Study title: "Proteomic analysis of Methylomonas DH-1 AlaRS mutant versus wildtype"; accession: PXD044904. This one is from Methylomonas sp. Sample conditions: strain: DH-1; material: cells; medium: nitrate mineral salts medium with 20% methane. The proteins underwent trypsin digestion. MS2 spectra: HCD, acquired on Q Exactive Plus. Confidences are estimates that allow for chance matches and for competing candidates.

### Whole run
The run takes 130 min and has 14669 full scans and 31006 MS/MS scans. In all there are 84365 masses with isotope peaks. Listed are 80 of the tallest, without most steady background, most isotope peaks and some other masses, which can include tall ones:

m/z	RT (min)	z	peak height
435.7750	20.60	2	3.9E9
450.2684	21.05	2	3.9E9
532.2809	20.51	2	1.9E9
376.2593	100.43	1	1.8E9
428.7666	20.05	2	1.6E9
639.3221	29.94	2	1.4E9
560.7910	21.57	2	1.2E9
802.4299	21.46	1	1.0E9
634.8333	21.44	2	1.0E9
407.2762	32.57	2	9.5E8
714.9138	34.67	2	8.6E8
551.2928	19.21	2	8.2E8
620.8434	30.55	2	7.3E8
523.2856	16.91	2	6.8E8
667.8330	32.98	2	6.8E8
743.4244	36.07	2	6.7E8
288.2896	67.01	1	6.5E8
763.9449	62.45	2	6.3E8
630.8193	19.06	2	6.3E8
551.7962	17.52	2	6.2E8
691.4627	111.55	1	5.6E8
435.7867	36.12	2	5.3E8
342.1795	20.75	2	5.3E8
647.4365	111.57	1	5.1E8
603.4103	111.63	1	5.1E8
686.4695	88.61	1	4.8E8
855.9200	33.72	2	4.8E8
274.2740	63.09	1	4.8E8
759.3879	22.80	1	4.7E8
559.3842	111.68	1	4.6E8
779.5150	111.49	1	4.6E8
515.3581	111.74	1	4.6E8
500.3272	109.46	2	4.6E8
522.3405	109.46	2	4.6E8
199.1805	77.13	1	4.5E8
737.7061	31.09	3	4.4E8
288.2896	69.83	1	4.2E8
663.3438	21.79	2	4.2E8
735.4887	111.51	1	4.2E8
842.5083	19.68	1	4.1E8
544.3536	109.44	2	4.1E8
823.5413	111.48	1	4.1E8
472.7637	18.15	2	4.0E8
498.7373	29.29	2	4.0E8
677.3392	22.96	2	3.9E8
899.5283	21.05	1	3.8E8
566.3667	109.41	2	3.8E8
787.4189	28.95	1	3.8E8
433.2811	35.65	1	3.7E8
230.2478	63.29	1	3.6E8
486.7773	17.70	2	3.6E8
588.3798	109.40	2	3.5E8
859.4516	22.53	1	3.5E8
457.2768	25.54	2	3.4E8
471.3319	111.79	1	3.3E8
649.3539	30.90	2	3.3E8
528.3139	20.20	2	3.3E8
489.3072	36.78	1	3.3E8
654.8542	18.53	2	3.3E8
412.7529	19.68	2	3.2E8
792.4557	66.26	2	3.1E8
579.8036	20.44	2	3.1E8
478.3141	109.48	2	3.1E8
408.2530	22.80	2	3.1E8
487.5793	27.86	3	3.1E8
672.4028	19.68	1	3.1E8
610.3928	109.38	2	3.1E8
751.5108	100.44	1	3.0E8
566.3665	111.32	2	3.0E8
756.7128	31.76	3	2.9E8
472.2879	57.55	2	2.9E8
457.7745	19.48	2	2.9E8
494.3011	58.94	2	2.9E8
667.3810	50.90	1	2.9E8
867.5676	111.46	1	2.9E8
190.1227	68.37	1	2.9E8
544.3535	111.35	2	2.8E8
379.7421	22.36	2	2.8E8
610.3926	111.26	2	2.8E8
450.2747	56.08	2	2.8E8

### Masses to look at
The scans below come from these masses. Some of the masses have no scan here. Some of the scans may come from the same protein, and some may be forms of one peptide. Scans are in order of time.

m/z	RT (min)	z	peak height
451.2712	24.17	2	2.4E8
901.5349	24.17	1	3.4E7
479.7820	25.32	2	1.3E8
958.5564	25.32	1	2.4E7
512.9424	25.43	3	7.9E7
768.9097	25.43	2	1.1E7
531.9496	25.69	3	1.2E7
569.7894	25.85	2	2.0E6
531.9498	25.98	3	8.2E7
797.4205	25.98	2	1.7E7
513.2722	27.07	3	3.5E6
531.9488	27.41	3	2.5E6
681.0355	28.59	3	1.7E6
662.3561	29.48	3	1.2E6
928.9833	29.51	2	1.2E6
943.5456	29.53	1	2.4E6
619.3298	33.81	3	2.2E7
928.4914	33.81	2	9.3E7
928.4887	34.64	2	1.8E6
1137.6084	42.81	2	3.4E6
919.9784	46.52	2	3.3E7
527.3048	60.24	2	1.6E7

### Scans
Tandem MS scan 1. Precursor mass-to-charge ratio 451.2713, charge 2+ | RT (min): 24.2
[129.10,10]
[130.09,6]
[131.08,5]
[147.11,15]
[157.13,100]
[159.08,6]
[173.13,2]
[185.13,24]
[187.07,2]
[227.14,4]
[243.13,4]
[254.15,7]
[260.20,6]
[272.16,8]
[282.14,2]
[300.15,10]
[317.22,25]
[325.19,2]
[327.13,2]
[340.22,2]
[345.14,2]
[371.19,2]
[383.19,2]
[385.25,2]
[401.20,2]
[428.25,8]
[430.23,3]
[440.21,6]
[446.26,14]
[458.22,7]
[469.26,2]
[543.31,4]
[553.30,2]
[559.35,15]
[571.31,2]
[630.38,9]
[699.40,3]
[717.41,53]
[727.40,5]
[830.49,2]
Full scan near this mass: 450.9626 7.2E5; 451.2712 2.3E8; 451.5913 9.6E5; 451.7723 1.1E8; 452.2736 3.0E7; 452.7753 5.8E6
Candidate sequences: {"ALSALEGLK": "99%"}
Fragment assignments:
* 129.10 = y1-H2O
* 130.09 = y1-NH3
* 131.08 = int SA-CO
* 147.11 = y1
* 157.13 = a2
* 159.08 = int SA
* 185.13 = b2
* 187.07 = int EG
* 243.13 = int LE
* 254.15 = b3-H2O
* 260.20 = y2
* 272.16 = b3
* 282.14 = int LEG-H2O
* 300.15 = int LEG
* 317.22 = y3
* 325.19 = b4-H2O
* 371.19 = int ALEG
* 385.25 = int LSAL
* 401.20 = int SALE
* 428.25 = y4-H2O
* 446.26 = y4
* 559.35 = y5
* 630.38 = y6
* 699.40 = y7-H2O
* 717.41 = y7
* 830.49 = y8

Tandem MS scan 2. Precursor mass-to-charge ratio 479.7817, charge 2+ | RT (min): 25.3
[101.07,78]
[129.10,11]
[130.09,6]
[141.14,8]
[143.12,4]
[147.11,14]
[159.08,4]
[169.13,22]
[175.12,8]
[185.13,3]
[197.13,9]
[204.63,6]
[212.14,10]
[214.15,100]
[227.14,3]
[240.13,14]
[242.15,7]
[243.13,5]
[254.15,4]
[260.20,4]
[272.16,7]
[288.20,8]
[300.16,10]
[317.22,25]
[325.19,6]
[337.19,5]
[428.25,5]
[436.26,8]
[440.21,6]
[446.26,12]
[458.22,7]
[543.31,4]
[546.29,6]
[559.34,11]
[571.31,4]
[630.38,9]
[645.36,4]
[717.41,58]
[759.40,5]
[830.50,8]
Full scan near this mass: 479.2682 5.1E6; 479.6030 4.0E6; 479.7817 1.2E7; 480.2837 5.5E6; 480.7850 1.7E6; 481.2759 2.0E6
Compared with scan 1, this peptide measures about 57.02 Da heavier. Recurring here: scan 1's y1, y2, y3, y4, y5, y6, y7 and y8. Moved by the same mass: that scan's b2 to 242.15.
Candidate sequences: {"[Carbamidomethyl]-ALSALEGLK": "85%"}
Fragment assignments:
* 101.07 = a1
* 129.10 = y1-H2O
* 130.09 = y1-NH3
* 147.11 = y1
* 159.08 = int SA
* 185.13 = int AL
* 214.15 = a2
* 242.15 = b2
* 243.13 = int LE
* 254.15 = int LSA-H2O
* 260.20 = y2
* 272.16 = int LSA
* 300.16 = int LEG
* 317.22 = y3
* 428.25 = y4-H2O
* 446.26 = y4
* 559.34 = y5
* 630.38 = y6
* 717.41 = y7
* 830.50 = y8

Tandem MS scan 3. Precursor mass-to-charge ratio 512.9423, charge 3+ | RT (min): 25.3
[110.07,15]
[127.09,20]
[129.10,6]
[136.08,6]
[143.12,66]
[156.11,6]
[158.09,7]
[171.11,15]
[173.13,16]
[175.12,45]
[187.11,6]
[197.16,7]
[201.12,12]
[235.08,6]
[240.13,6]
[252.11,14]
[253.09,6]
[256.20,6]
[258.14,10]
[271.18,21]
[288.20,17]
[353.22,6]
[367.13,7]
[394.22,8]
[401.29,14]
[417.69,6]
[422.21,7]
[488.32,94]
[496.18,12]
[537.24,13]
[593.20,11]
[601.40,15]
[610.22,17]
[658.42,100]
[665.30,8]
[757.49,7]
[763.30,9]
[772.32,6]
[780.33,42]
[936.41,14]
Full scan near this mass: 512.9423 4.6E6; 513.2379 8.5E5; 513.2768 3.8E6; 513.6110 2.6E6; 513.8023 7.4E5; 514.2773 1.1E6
Candidate sequences: {"GINHDQDVGISILR": "99%"}
Fragment assignments:
* 110.07 = imm(H)
* 143.12 = a2
* 158.09 = y1-NH3
* 171.11 = b2
* 173.13 = int IS-CO
* 175.12 = y1
* 201.12 = int IS
* 240.13 = int GIS-H2O
* 252.11 = int NH
* 253.09 = int HD
* 258.14 = int GIS
* 271.18 = y2-NH3
* 288.20 = y2
* 367.13 = int NHD
* 394.22 = a4
* 401.29 = y3
* 422.21 = b4
* 488.32 = y4
* 496.18 = int HDQD
* 537.24 = b5
* 601.40 = y5
* 658.42 = y6
* 665.30 = b6
* 757.49 = y7
* 763.30 = b7-NH3
* 780.33 = b7
* 936.41 = b9

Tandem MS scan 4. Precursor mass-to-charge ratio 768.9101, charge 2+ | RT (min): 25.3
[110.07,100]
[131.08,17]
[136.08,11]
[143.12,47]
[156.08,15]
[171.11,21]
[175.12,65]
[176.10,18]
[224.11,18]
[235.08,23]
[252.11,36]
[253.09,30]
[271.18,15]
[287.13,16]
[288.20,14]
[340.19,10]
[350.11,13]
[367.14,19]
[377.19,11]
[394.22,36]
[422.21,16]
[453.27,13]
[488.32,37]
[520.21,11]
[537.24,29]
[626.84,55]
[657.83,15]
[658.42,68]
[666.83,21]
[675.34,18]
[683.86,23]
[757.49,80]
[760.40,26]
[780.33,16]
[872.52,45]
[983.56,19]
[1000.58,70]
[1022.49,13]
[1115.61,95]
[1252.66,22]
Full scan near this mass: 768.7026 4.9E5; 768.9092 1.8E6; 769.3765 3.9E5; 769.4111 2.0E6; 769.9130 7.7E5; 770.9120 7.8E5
Same neutral mass as scan 3, in a different charge state and at about the same time. Shared peaks include scan 3's b4, b5, b7, y1, y2, y4, y6 and y7.
Candidate sequences: {"GINHDQDVGISILR": "99%"}
Fragment assignments:
* 110.07 = imm(H)
* 143.12 = a2
* 171.11 = b2
* 175.12 = y1
* 224.11 = int NH-CO
* 252.11 = int NH
* 253.09 = int HD
* 271.18 = y2-NH3
* 288.20 = y2
* 367.14 = int NHD
* 394.22 = a4
* 422.21 = b4
* 488.32 = y4
* 520.21 = b5-NH3
* 537.24 = b5
* 626.84 = y11^2
* 658.42 = y6
* 675.34 = y12-NH3^2
* 683.86 = y12^2
* 757.49 = y7
* 760.40 = p-NH3^2
* 780.33 = b7
* 872.52 = y8
* 983.56 = y9-NH3
* 1000.58 = y9
* 1115.61 = y10
* 1252.66 = y11

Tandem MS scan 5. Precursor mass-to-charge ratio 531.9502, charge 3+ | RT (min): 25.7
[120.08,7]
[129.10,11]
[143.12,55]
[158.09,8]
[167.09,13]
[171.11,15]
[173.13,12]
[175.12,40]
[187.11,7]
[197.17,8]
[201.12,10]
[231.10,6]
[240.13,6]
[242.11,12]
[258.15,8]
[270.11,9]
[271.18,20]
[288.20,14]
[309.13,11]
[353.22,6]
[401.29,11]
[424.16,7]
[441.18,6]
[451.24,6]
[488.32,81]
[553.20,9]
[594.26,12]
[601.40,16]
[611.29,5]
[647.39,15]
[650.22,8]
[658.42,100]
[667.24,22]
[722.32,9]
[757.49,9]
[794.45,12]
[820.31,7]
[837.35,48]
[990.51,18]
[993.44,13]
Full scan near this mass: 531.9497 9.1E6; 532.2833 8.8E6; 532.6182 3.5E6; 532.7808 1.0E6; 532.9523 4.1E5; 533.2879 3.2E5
Candidate sequences: {"[Carbamidomethyl]-GINHDQDVGISILR": "45%", "GINH[Carbamidomethyl]DQDVGISILR": "25%", "GINHD[Carbamidomethyl]QDVGISILR": "5%"}
Fragment assignments, assuming the first:
* 143.12 = int GI-CO
* 158.09 = y1-NH3
* 171.11 = int GI
* 173.13 = int IS-CO
* 175.12 = y1
* 201.12 = int IS
* 240.13 = int GIS-H2O
* 258.15 = int GIS
* 271.18 = y2-NH3
* 288.20 = y2
* 401.29 = y3
* 488.32 = y4
* 594.26 = b5
* 601.40 = y5
* 658.42 = y6
* 722.32 = b6
* 757.49 = y7
* 820.31 = b7-NH3
* 837.35 = b7
* 993.44 = b9

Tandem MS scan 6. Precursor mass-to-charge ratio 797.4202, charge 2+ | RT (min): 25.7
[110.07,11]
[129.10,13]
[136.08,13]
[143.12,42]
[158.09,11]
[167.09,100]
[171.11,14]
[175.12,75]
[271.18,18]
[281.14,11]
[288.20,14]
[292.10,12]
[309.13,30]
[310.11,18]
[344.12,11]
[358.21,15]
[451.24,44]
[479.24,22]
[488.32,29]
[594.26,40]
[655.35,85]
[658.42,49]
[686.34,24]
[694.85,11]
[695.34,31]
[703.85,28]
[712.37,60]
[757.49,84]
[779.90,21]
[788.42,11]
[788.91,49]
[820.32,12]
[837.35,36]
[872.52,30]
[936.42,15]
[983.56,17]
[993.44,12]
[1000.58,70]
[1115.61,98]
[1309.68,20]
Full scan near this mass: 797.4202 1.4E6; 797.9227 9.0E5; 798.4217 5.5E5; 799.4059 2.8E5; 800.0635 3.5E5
Relative to scan 4, the neutral mass is about 57.02 Da heavier. The peaks in common include that scan's y1, y2, y4, y6, y7, y8, y9 and y10. Shifted by that mass, divided by the ion's charge: scan 4's b4 to 479.24, b5 to 594.26, b7 to 837.35, y11 to 1309.68, y11^2 to 655.35.
Candidate sequences: {"GINH[Carbamidomethyl]DQDVGISILR": "90%"}
Fragment assignments:
* 110.07 = imm(H)
* 143.12 = a2
* 158.09 = y1-NH3
* 171.11 = b2
* 175.12 = y1
* 271.18 = y2-NH3
* 281.14 = int NH[Carbamidomethyl]-CO
* 288.20 = y2
* 309.13 = int NH[Carbamidomethyl]
* 310.11 = int H[Carbamidomethyl]D
* 451.24 = a4
* 479.24 = b4
* 488.32 = y4
* 594.26 = b5
* 655.35 = y11^2
* 658.42 = y6
* 703.85 = y12-NH3^2
* 712.37 = y12^2
* 757.49 = y7
* 788.42 = p-H2O^2
* 788.91 = p-NH3^2
* 820.32 = b7-NH3
* 837.35 = b7
* 872.52 = y8
* 936.42 = b8
* 983.56 = y9-NH3
* 993.44 = b9
* 1000.58 = y9
* 1115.61 = y10
* 1309.68 = y11

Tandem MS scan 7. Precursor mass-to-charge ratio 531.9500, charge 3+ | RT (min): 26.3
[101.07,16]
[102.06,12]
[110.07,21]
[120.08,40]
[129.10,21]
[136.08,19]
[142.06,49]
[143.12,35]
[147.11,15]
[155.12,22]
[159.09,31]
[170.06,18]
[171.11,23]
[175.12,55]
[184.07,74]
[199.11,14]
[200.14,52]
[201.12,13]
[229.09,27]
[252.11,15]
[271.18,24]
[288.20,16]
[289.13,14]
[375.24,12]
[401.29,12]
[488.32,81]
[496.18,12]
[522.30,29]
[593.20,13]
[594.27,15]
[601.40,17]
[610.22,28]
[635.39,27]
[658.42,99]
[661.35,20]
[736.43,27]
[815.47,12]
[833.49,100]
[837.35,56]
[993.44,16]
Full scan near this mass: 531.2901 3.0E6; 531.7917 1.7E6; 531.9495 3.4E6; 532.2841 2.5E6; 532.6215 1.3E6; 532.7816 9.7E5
Candidate sequences: {"[Carbamidomethyl]-GINHDQDVGISILR": "35%", "GINH[Carbamidomethyl]DQDVGISILR": "30%", "GINHD[Carbamidomethyl]QDVGISILR": "5%"}
Fragment assignments, assuming the first:
* 101.07 = imm(Q)
* 110.07 = imm(H)
* 175.12 = y1
* 200.14 = a2
* 271.18 = y2-NH3
* 288.20 = y2
* 401.29 = y3
* 488.32 = y4
* 496.18 = int HDQD
* 594.27 = b5
* 601.40 = y5
* 658.42 = y6
* 837.35 = b7
* 993.44 = b9

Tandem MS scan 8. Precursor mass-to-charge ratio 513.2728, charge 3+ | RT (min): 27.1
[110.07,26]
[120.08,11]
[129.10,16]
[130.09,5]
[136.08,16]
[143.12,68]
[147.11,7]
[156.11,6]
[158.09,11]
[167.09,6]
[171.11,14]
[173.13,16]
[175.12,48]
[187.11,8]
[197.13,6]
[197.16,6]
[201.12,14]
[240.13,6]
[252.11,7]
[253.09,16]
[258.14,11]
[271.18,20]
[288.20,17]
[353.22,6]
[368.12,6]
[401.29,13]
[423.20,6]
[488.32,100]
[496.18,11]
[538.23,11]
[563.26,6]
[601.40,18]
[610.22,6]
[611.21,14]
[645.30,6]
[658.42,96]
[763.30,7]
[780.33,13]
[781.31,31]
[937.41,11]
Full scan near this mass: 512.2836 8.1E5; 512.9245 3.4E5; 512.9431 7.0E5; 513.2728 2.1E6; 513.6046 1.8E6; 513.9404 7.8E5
Against scan 4, the neutral mass is about 0.99 Da heavier. The peaks in common include scan 4's b2, y1, y2, y4 and y6. Moved by the same mass: that scan's b4 to 423.20, b5 to 538.23, b7 to 781.31.
Candidate sequences: {"GIN[Deamidated]HDQDVGISILR": "95%"}
Fragment assignments:
* 110.07 = imm(H)
* 143.12 = a2
* 158.09 = y1-NH3
* 171.11 = b2
* 173.13 = int IS-CO
* 175.12 = y1
* 201.12 = int IS
* 253.09 = int N[Deamidated]H
* 258.14 = a3
* 271.18 = y2-NH3
* 288.20 = y2
* 368.12 = int N[Deamidated]HD
* 401.29 = y3
* 423.20 = b4
* 488.32 = y4
* 496.18 = int N[Deamidated]HDQ
* 538.23 = b5
* 601.40 = y5
* 658.42 = y6
* 763.30 = b7-H2O
* 781.31 = b7
* 937.41 = b9

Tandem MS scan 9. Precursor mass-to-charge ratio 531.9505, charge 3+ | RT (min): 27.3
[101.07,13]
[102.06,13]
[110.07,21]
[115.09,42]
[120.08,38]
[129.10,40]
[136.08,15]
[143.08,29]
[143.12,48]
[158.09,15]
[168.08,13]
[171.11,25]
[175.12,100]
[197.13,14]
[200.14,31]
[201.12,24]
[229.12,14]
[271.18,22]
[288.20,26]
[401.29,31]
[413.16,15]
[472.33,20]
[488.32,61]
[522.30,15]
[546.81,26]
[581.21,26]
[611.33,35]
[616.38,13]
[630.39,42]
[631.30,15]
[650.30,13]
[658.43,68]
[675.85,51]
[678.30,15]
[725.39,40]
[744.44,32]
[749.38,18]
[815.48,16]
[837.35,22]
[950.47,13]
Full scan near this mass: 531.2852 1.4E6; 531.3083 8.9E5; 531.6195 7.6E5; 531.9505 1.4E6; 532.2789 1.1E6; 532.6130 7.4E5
Candidate sequences: {"[Carbamidomethyl]-GINHDQDVGISILR": "35%", "GINH[Carbamidomethyl]DQDVGISILR": "25%", "GINHDQD[Carbamidomethyl]VGISILR": "5%", "GINHD[Carbamidomethyl]QDVGISILR": "5%"}
Fragment assignments, assuming the first:
* 101.07 = imm(Q)
* 110.07 = imm(H)
* 158.09 = y1-NH3
* 175.12 = y1
* 200.14 = a2
* 271.18 = y2-NH3
* 288.20 = y2
* 401.29 = y3
* 488.32 = y4
* 658.43 = y6
* 837.35 = b7

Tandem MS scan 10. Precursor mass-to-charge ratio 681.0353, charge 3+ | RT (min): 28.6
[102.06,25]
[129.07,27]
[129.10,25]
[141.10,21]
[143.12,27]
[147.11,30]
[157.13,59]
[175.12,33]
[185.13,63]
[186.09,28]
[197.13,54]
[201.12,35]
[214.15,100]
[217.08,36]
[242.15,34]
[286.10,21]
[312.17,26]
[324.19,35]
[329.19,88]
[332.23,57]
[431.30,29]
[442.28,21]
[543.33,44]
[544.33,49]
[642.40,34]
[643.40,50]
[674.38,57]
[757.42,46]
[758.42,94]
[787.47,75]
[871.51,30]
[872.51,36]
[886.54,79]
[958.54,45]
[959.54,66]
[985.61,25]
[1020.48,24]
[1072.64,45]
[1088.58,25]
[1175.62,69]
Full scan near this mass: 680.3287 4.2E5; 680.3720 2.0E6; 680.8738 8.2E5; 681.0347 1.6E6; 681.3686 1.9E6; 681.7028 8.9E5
Candidate sequences: {"QIVANAGDEASVVLNEVK[Carbamidomethyl]K": "90%"}
Fragment assignments:
* 102.06 = imm(E)
* 129.10 = y1-H2O
* 147.11 = y1
* 214.15 = a2
* 242.15 = b2
* 324.19 = b3-NH3
* 332.23 = y2
* 431.30 = y3
* 674.38 = y5
* 787.47 = y6
* 886.54 = y7
* 985.61 = y8
* 1072.64 = y9

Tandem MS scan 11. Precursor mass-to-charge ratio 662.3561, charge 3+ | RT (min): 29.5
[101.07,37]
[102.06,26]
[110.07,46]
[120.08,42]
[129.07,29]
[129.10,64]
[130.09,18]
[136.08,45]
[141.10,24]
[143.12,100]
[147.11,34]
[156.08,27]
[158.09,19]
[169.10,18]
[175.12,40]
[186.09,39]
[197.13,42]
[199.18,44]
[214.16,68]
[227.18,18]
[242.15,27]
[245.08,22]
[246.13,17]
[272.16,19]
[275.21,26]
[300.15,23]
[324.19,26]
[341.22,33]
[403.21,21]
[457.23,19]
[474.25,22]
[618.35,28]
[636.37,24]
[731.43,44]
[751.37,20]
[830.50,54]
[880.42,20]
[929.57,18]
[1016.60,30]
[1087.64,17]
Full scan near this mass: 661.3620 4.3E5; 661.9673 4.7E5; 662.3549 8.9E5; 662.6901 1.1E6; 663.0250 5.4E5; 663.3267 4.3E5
Relative to scan 10, the neutral mass is about 56.04 Da lighter. Recurring here: scan 10's b2 and y1. Moved by the same mass: that scan's y5 to 618.35, y6 to 731.43, y7 to 830.50, y8 to 929.57, y9 to 1016.60.
Candidate sequences: {"QIVANAGDEASVVLN[Deamidated]EVKK": "95%"}
Fragment assignments:
* 101.07 = a1
* 102.06 = imm(E)
* 129.10 = y1-H2O
* 130.09 = y1-NH3
* 147.11 = y1
* 214.16 = a2
* 242.15 = b2
* 275.21 = y2
* 324.19 = b3-NH3
* 341.22 = b3
* 457.23 = int VLN[Deamidated]E
* 618.35 = y5
* 731.43 = y6
* 751.37 = b8-H2O
* 830.50 = y7
* 880.42 = b9-H2O
* 929.57 = y8
* 1016.60 = y9
* 1087.64 = y10

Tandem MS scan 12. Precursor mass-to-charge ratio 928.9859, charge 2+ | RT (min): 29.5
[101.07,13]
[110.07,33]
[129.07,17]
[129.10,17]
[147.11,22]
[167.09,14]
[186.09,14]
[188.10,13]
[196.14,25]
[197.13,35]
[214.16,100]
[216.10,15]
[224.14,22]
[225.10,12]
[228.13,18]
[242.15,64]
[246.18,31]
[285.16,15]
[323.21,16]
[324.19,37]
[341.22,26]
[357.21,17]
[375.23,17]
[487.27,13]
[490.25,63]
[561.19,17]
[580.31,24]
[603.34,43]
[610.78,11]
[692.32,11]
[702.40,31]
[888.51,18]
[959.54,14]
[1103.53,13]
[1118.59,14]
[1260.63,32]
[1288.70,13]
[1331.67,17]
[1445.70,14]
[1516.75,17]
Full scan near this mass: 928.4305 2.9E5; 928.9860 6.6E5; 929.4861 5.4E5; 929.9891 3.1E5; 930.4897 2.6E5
Relative to scan 11, this peptide measures about 128.09 Da lighter. Shared peaks include that scan's b2, b3 and y1. Moved by the same mass: scan 11's y5 to 490.25 (y4 here), y6 to 603.34 (y5 here), y7 to 702.40 (y6 here), y9 to 888.51 (y8 here), y10 to 959.54 (y9 here).
Candidate sequences: {"QIVANAGDEASVVLN[Deamidated]EVK": "99%"}
Fragment assignments:
* 101.07 = a1
* 129.07 = int AG
* 129.10 = y1-H2O
* 147.11 = y1
* 186.09 = int AN
* 214.16 = a2
* 224.14 = b2-H2O
* 242.15 = b2
* 246.18 = y2
* 285.16 = int VAN
* 323.21 = b3-H2O
* 324.19 = b3-NH3
* 341.22 = b3
* 357.21 = y3-H2O
* 375.23 = y3
* 490.25 = y4
* 580.31 = b6-NH3
* 603.34 = y5
* 702.40 = y6
* 888.51 = y8
* 959.54 = y9
* 1260.63 = y12
* 1331.67 = y13
* 1445.70 = y14
* 1516.75 = y15

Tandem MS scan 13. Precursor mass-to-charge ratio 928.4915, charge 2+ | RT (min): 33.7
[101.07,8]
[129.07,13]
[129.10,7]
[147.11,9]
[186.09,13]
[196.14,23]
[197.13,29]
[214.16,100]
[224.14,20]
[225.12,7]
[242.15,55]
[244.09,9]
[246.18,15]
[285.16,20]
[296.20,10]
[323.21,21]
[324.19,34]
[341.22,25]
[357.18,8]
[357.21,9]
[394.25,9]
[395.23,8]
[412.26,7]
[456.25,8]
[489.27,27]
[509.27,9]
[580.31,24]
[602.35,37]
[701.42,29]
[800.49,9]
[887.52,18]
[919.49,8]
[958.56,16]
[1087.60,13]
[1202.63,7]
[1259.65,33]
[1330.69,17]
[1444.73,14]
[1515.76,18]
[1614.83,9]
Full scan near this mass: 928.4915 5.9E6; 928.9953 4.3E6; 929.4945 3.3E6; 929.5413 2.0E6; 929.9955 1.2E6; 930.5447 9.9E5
Against scan 12, the neutral mass is about 0.99 Da lighter. Recurring here: that scan's b2, b3, y1 and y2. Shifted by that mass: that scan's y4 to 489.27, y5 to 602.35, y6 to 701.42, y8 to 887.52, y9 to 958.56.
Candidate sequences: {"QIVANAGDEASVVLNEVK": "99%"}
Fragment assignments:
* 101.07 = a1
* 129.07 = int AG
* 129.10 = y1-H2O
* 147.11 = y1
* 186.09 = int AN
* 214.16 = a2
* 224.14 = b2-H2O
* 225.12 = b2-NH3
* 242.15 = b2
* 244.09 = int NE
* 246.18 = y2
* 285.16 = int VAN
* 323.21 = b3-H2O
* 324.19 = b3-NH3
* 341.22 = b3
* 357.18 = int LNE
* 357.21 = y3-H2O
* 394.25 = b4-H2O
* 395.23 = b4-NH3
* 412.26 = b4
* 456.25 = int VLNE
* 489.27 = y4
* 509.27 = b5-NH3
* 580.31 = b6-NH3
* 602.35 = y5
* 701.42 = y6
* 800.49 = y7
* 887.52 = y8
* 919.49 = p-H2O^2
* 958.56 = y9
* 1087.60 = y10
* 1202.63 = y11
* 1259.65 = y12
* 1330.69 = y13
* 1444.73 = y14
* 1515.76 = y15
* 1614.83 = y16

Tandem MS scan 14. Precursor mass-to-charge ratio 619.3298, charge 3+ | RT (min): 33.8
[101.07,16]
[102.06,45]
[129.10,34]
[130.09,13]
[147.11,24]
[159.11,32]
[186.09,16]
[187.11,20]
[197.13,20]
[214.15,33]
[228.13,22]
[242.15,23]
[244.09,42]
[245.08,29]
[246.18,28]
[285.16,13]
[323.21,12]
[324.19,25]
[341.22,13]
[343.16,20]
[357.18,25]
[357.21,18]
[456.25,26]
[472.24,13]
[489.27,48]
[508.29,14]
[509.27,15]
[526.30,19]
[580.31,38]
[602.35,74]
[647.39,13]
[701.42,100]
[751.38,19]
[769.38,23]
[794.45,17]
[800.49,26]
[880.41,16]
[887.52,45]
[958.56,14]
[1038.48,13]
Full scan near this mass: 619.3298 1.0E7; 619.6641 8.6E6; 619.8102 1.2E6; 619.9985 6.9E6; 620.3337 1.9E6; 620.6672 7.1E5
Same neutral mass as scan 13, in a different charge state and at about the same time. Shared peaks include that scan's y1, y2, y4, y5, y6, y7, y8 and y9.
Candidate sequences: {"QIVANAGDEASVVLNEVK": "99%"}
Fragment assignments:
* 101.07 = a1
* 102.06 = imm(E)
* 129.10 = y1-H2O
* 130.09 = y1-NH3
* 147.11 = y1
* 159.11 = int SV-CO
* 186.09 = int AN
* 187.11 = int SV
* 214.15 = a2
* 228.13 = int LN
* 242.15 = b2
* 244.09 = int NE
* 245.08 = int DE
* 246.18 = y2
* 285.16 = int VAN
* 323.21 = b3-H2O
* 324.19 = b3-NH3
* 341.22 = b3
* 343.16 = int NEV
* 357.18 = int LNE
* 357.21 = y3-H2O
* 456.25 = int VLNE
* 472.24 = y4-NH3
* 489.27 = y4
* 508.29 = b5-H2O
* 509.27 = b5-NH3
* 526.30 = b5
* 580.31 = b6-NH3
* 602.35 = y5
* 701.42 = y6
* 751.38 = b8-H2O
* 769.38 = b8
* 800.49 = y7
* 880.41 = b9-H2O
* 887.52 = y8
* 958.56 = y9
* 1038.48 = b11-H2O

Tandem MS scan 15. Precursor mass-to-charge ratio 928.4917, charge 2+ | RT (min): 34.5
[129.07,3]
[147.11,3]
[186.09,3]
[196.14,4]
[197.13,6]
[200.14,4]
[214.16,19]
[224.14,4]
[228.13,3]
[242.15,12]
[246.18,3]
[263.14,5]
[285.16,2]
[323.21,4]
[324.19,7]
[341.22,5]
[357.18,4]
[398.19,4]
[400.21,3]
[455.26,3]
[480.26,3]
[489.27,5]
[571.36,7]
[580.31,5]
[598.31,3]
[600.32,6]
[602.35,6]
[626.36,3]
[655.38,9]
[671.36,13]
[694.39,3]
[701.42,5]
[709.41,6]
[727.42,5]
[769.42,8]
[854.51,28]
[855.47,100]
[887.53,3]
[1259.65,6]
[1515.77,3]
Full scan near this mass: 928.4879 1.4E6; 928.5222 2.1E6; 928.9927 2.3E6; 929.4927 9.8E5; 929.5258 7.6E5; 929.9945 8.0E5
Same precursor as scan 13. Shared peaks include scan 13's y1, y2, y4, y5, y6, y8, y12 and y15.
Candidate sequences: {"QIVANAGDEASVVLNEVK": "99%"}
Fragment assignments:
* 129.07 = int AG
* 147.11 = y1
* 186.09 = int AN
* 200.14 = int LN-CO
* 214.16 = a2
* 224.14 = b2-H2O
* 228.13 = int LN
* 242.15 = b2
* 246.18 = y2
* 285.16 = int VAN
* 323.21 = b3-H2O
* 324.19 = b3-NH3
* 341.22 = b3
* 357.18 = int LNE
* 489.27 = y4
* 580.31 = b6-NH3
* 602.35 = y5
* 701.42 = y6
* 887.53 = y8
* 1259.65 = y12
* 1515.77 = y15

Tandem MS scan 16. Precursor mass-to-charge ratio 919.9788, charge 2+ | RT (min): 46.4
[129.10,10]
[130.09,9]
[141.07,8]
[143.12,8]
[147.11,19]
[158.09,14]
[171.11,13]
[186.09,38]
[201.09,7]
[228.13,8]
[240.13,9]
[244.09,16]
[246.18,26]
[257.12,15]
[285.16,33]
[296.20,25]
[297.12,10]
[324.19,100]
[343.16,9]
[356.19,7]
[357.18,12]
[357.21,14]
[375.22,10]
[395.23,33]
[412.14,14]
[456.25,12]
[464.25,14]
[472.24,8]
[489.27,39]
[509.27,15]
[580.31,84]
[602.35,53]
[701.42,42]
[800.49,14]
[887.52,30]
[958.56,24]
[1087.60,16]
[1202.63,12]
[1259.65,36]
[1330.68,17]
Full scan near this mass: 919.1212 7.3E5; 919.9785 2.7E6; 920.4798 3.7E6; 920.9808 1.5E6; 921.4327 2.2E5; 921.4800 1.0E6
Compared with scan 14, the neutral mass is about 17.02 Da lighter. The peaks in common include that scan's y1, y2, y4, y5, y6, y7, y8 and y9. Shifted by that mass: that scan's b3 to 324.19, b5 to 509.27.
Candidate sequences: {"[Gln->pyro-Glu]-QIVANAGDEASVVLNEVK": "99%"}
Fragment assignments:
* 129.10 = y1-H2O
* 130.09 = y1-NH3
* 143.12 = int VA-CO
* 147.11 = y1
* 158.09 = int AN-CO
* 171.11 = int VA
* 186.09 = int AN
* 201.09 = int EA
* 228.13 = int LN
* 244.09 = int NE
* 246.18 = y2
* 257.12 = int ANA
* 285.16 = int VAN
* 296.20 = a3
* 324.19 = b3
* 343.16 = int NEV
* 356.19 = int VANA
* 357.18 = int LNE
* 357.21 = y3-H2O
* 375.22 = y3
* 395.23 = b4
* 456.25 = int VLNE
* 472.24 = y4-NH3
* 489.27 = y4
* 509.27 = b5
* 580.31 = b6
* 602.35 = y5
* 701.42 = y6
* 800.49 = y7
* 887.52 = y8
* 958.56 = y9
* 1087.60 = y10
* 1202.63 = y11
* 1259.65 = y12
* 1330.68 = y13

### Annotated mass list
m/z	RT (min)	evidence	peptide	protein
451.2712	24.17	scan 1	ALSALEGLK	groEL
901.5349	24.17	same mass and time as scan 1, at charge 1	ALSALEGLK	groEL
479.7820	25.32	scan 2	[Carbamidomethyl]-ALSALEGLK	groEL
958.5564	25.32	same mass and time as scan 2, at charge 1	[Carbamidomethyl]-ALSALEGLK	groEL
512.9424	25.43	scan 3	GINHDQDVGISILR	groEL
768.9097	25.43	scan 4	GINHDQDVGISILR	groEL
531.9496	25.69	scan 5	[Carbamidomethyl]-GINHDQDVGISILR (only a guess)	groEL, if the peptide is right
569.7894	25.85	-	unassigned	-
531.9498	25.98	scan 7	[Carbamidomethyl]-GINHDQDVGISILR (only a guess)	groEL, if the peptide is right
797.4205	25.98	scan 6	GINH[Carbamidomethyl]DQDVGISILR	groEL
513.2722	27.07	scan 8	GIN[Deamidated]HDQDVGISILR	groEL
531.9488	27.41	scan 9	[Carbamidomethyl]-GINHDQDVGISILR (only a guess)	groEL, if the peptide is right
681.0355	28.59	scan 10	QIVANAGDEASVVLNEVK[Carbamidomethyl]K	groEL
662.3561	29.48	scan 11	QIVANAGDEASVVLN[Deamidated]EVKK	groEL
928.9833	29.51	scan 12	QIVANAGDEASVVLN[Deamidated]EVK	groEL
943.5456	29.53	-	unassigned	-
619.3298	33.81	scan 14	QIVANAGDEASVVLNEVK	groEL
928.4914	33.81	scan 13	QIVANAGDEASVVLNEVK	groEL
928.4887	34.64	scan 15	QIVANAGDEASVVLNEVK	groEL
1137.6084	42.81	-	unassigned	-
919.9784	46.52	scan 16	[Gln->pyro-Glu]-QIVANAGDEASVVLNEVK	groEL
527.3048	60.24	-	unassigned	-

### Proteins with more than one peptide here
- Scans 1, 2, 3, 4, 6, 8, 10, 11, 12, 13, 14, 15 and 16: 4 peptides of Chaperonin GroEL (groEL, A0A177N0W5, Methylomonas koyamae). These scans cover residues 422-444 and 453-471 of its 546 residues. Scans 5, 7 and 9 may belong here too.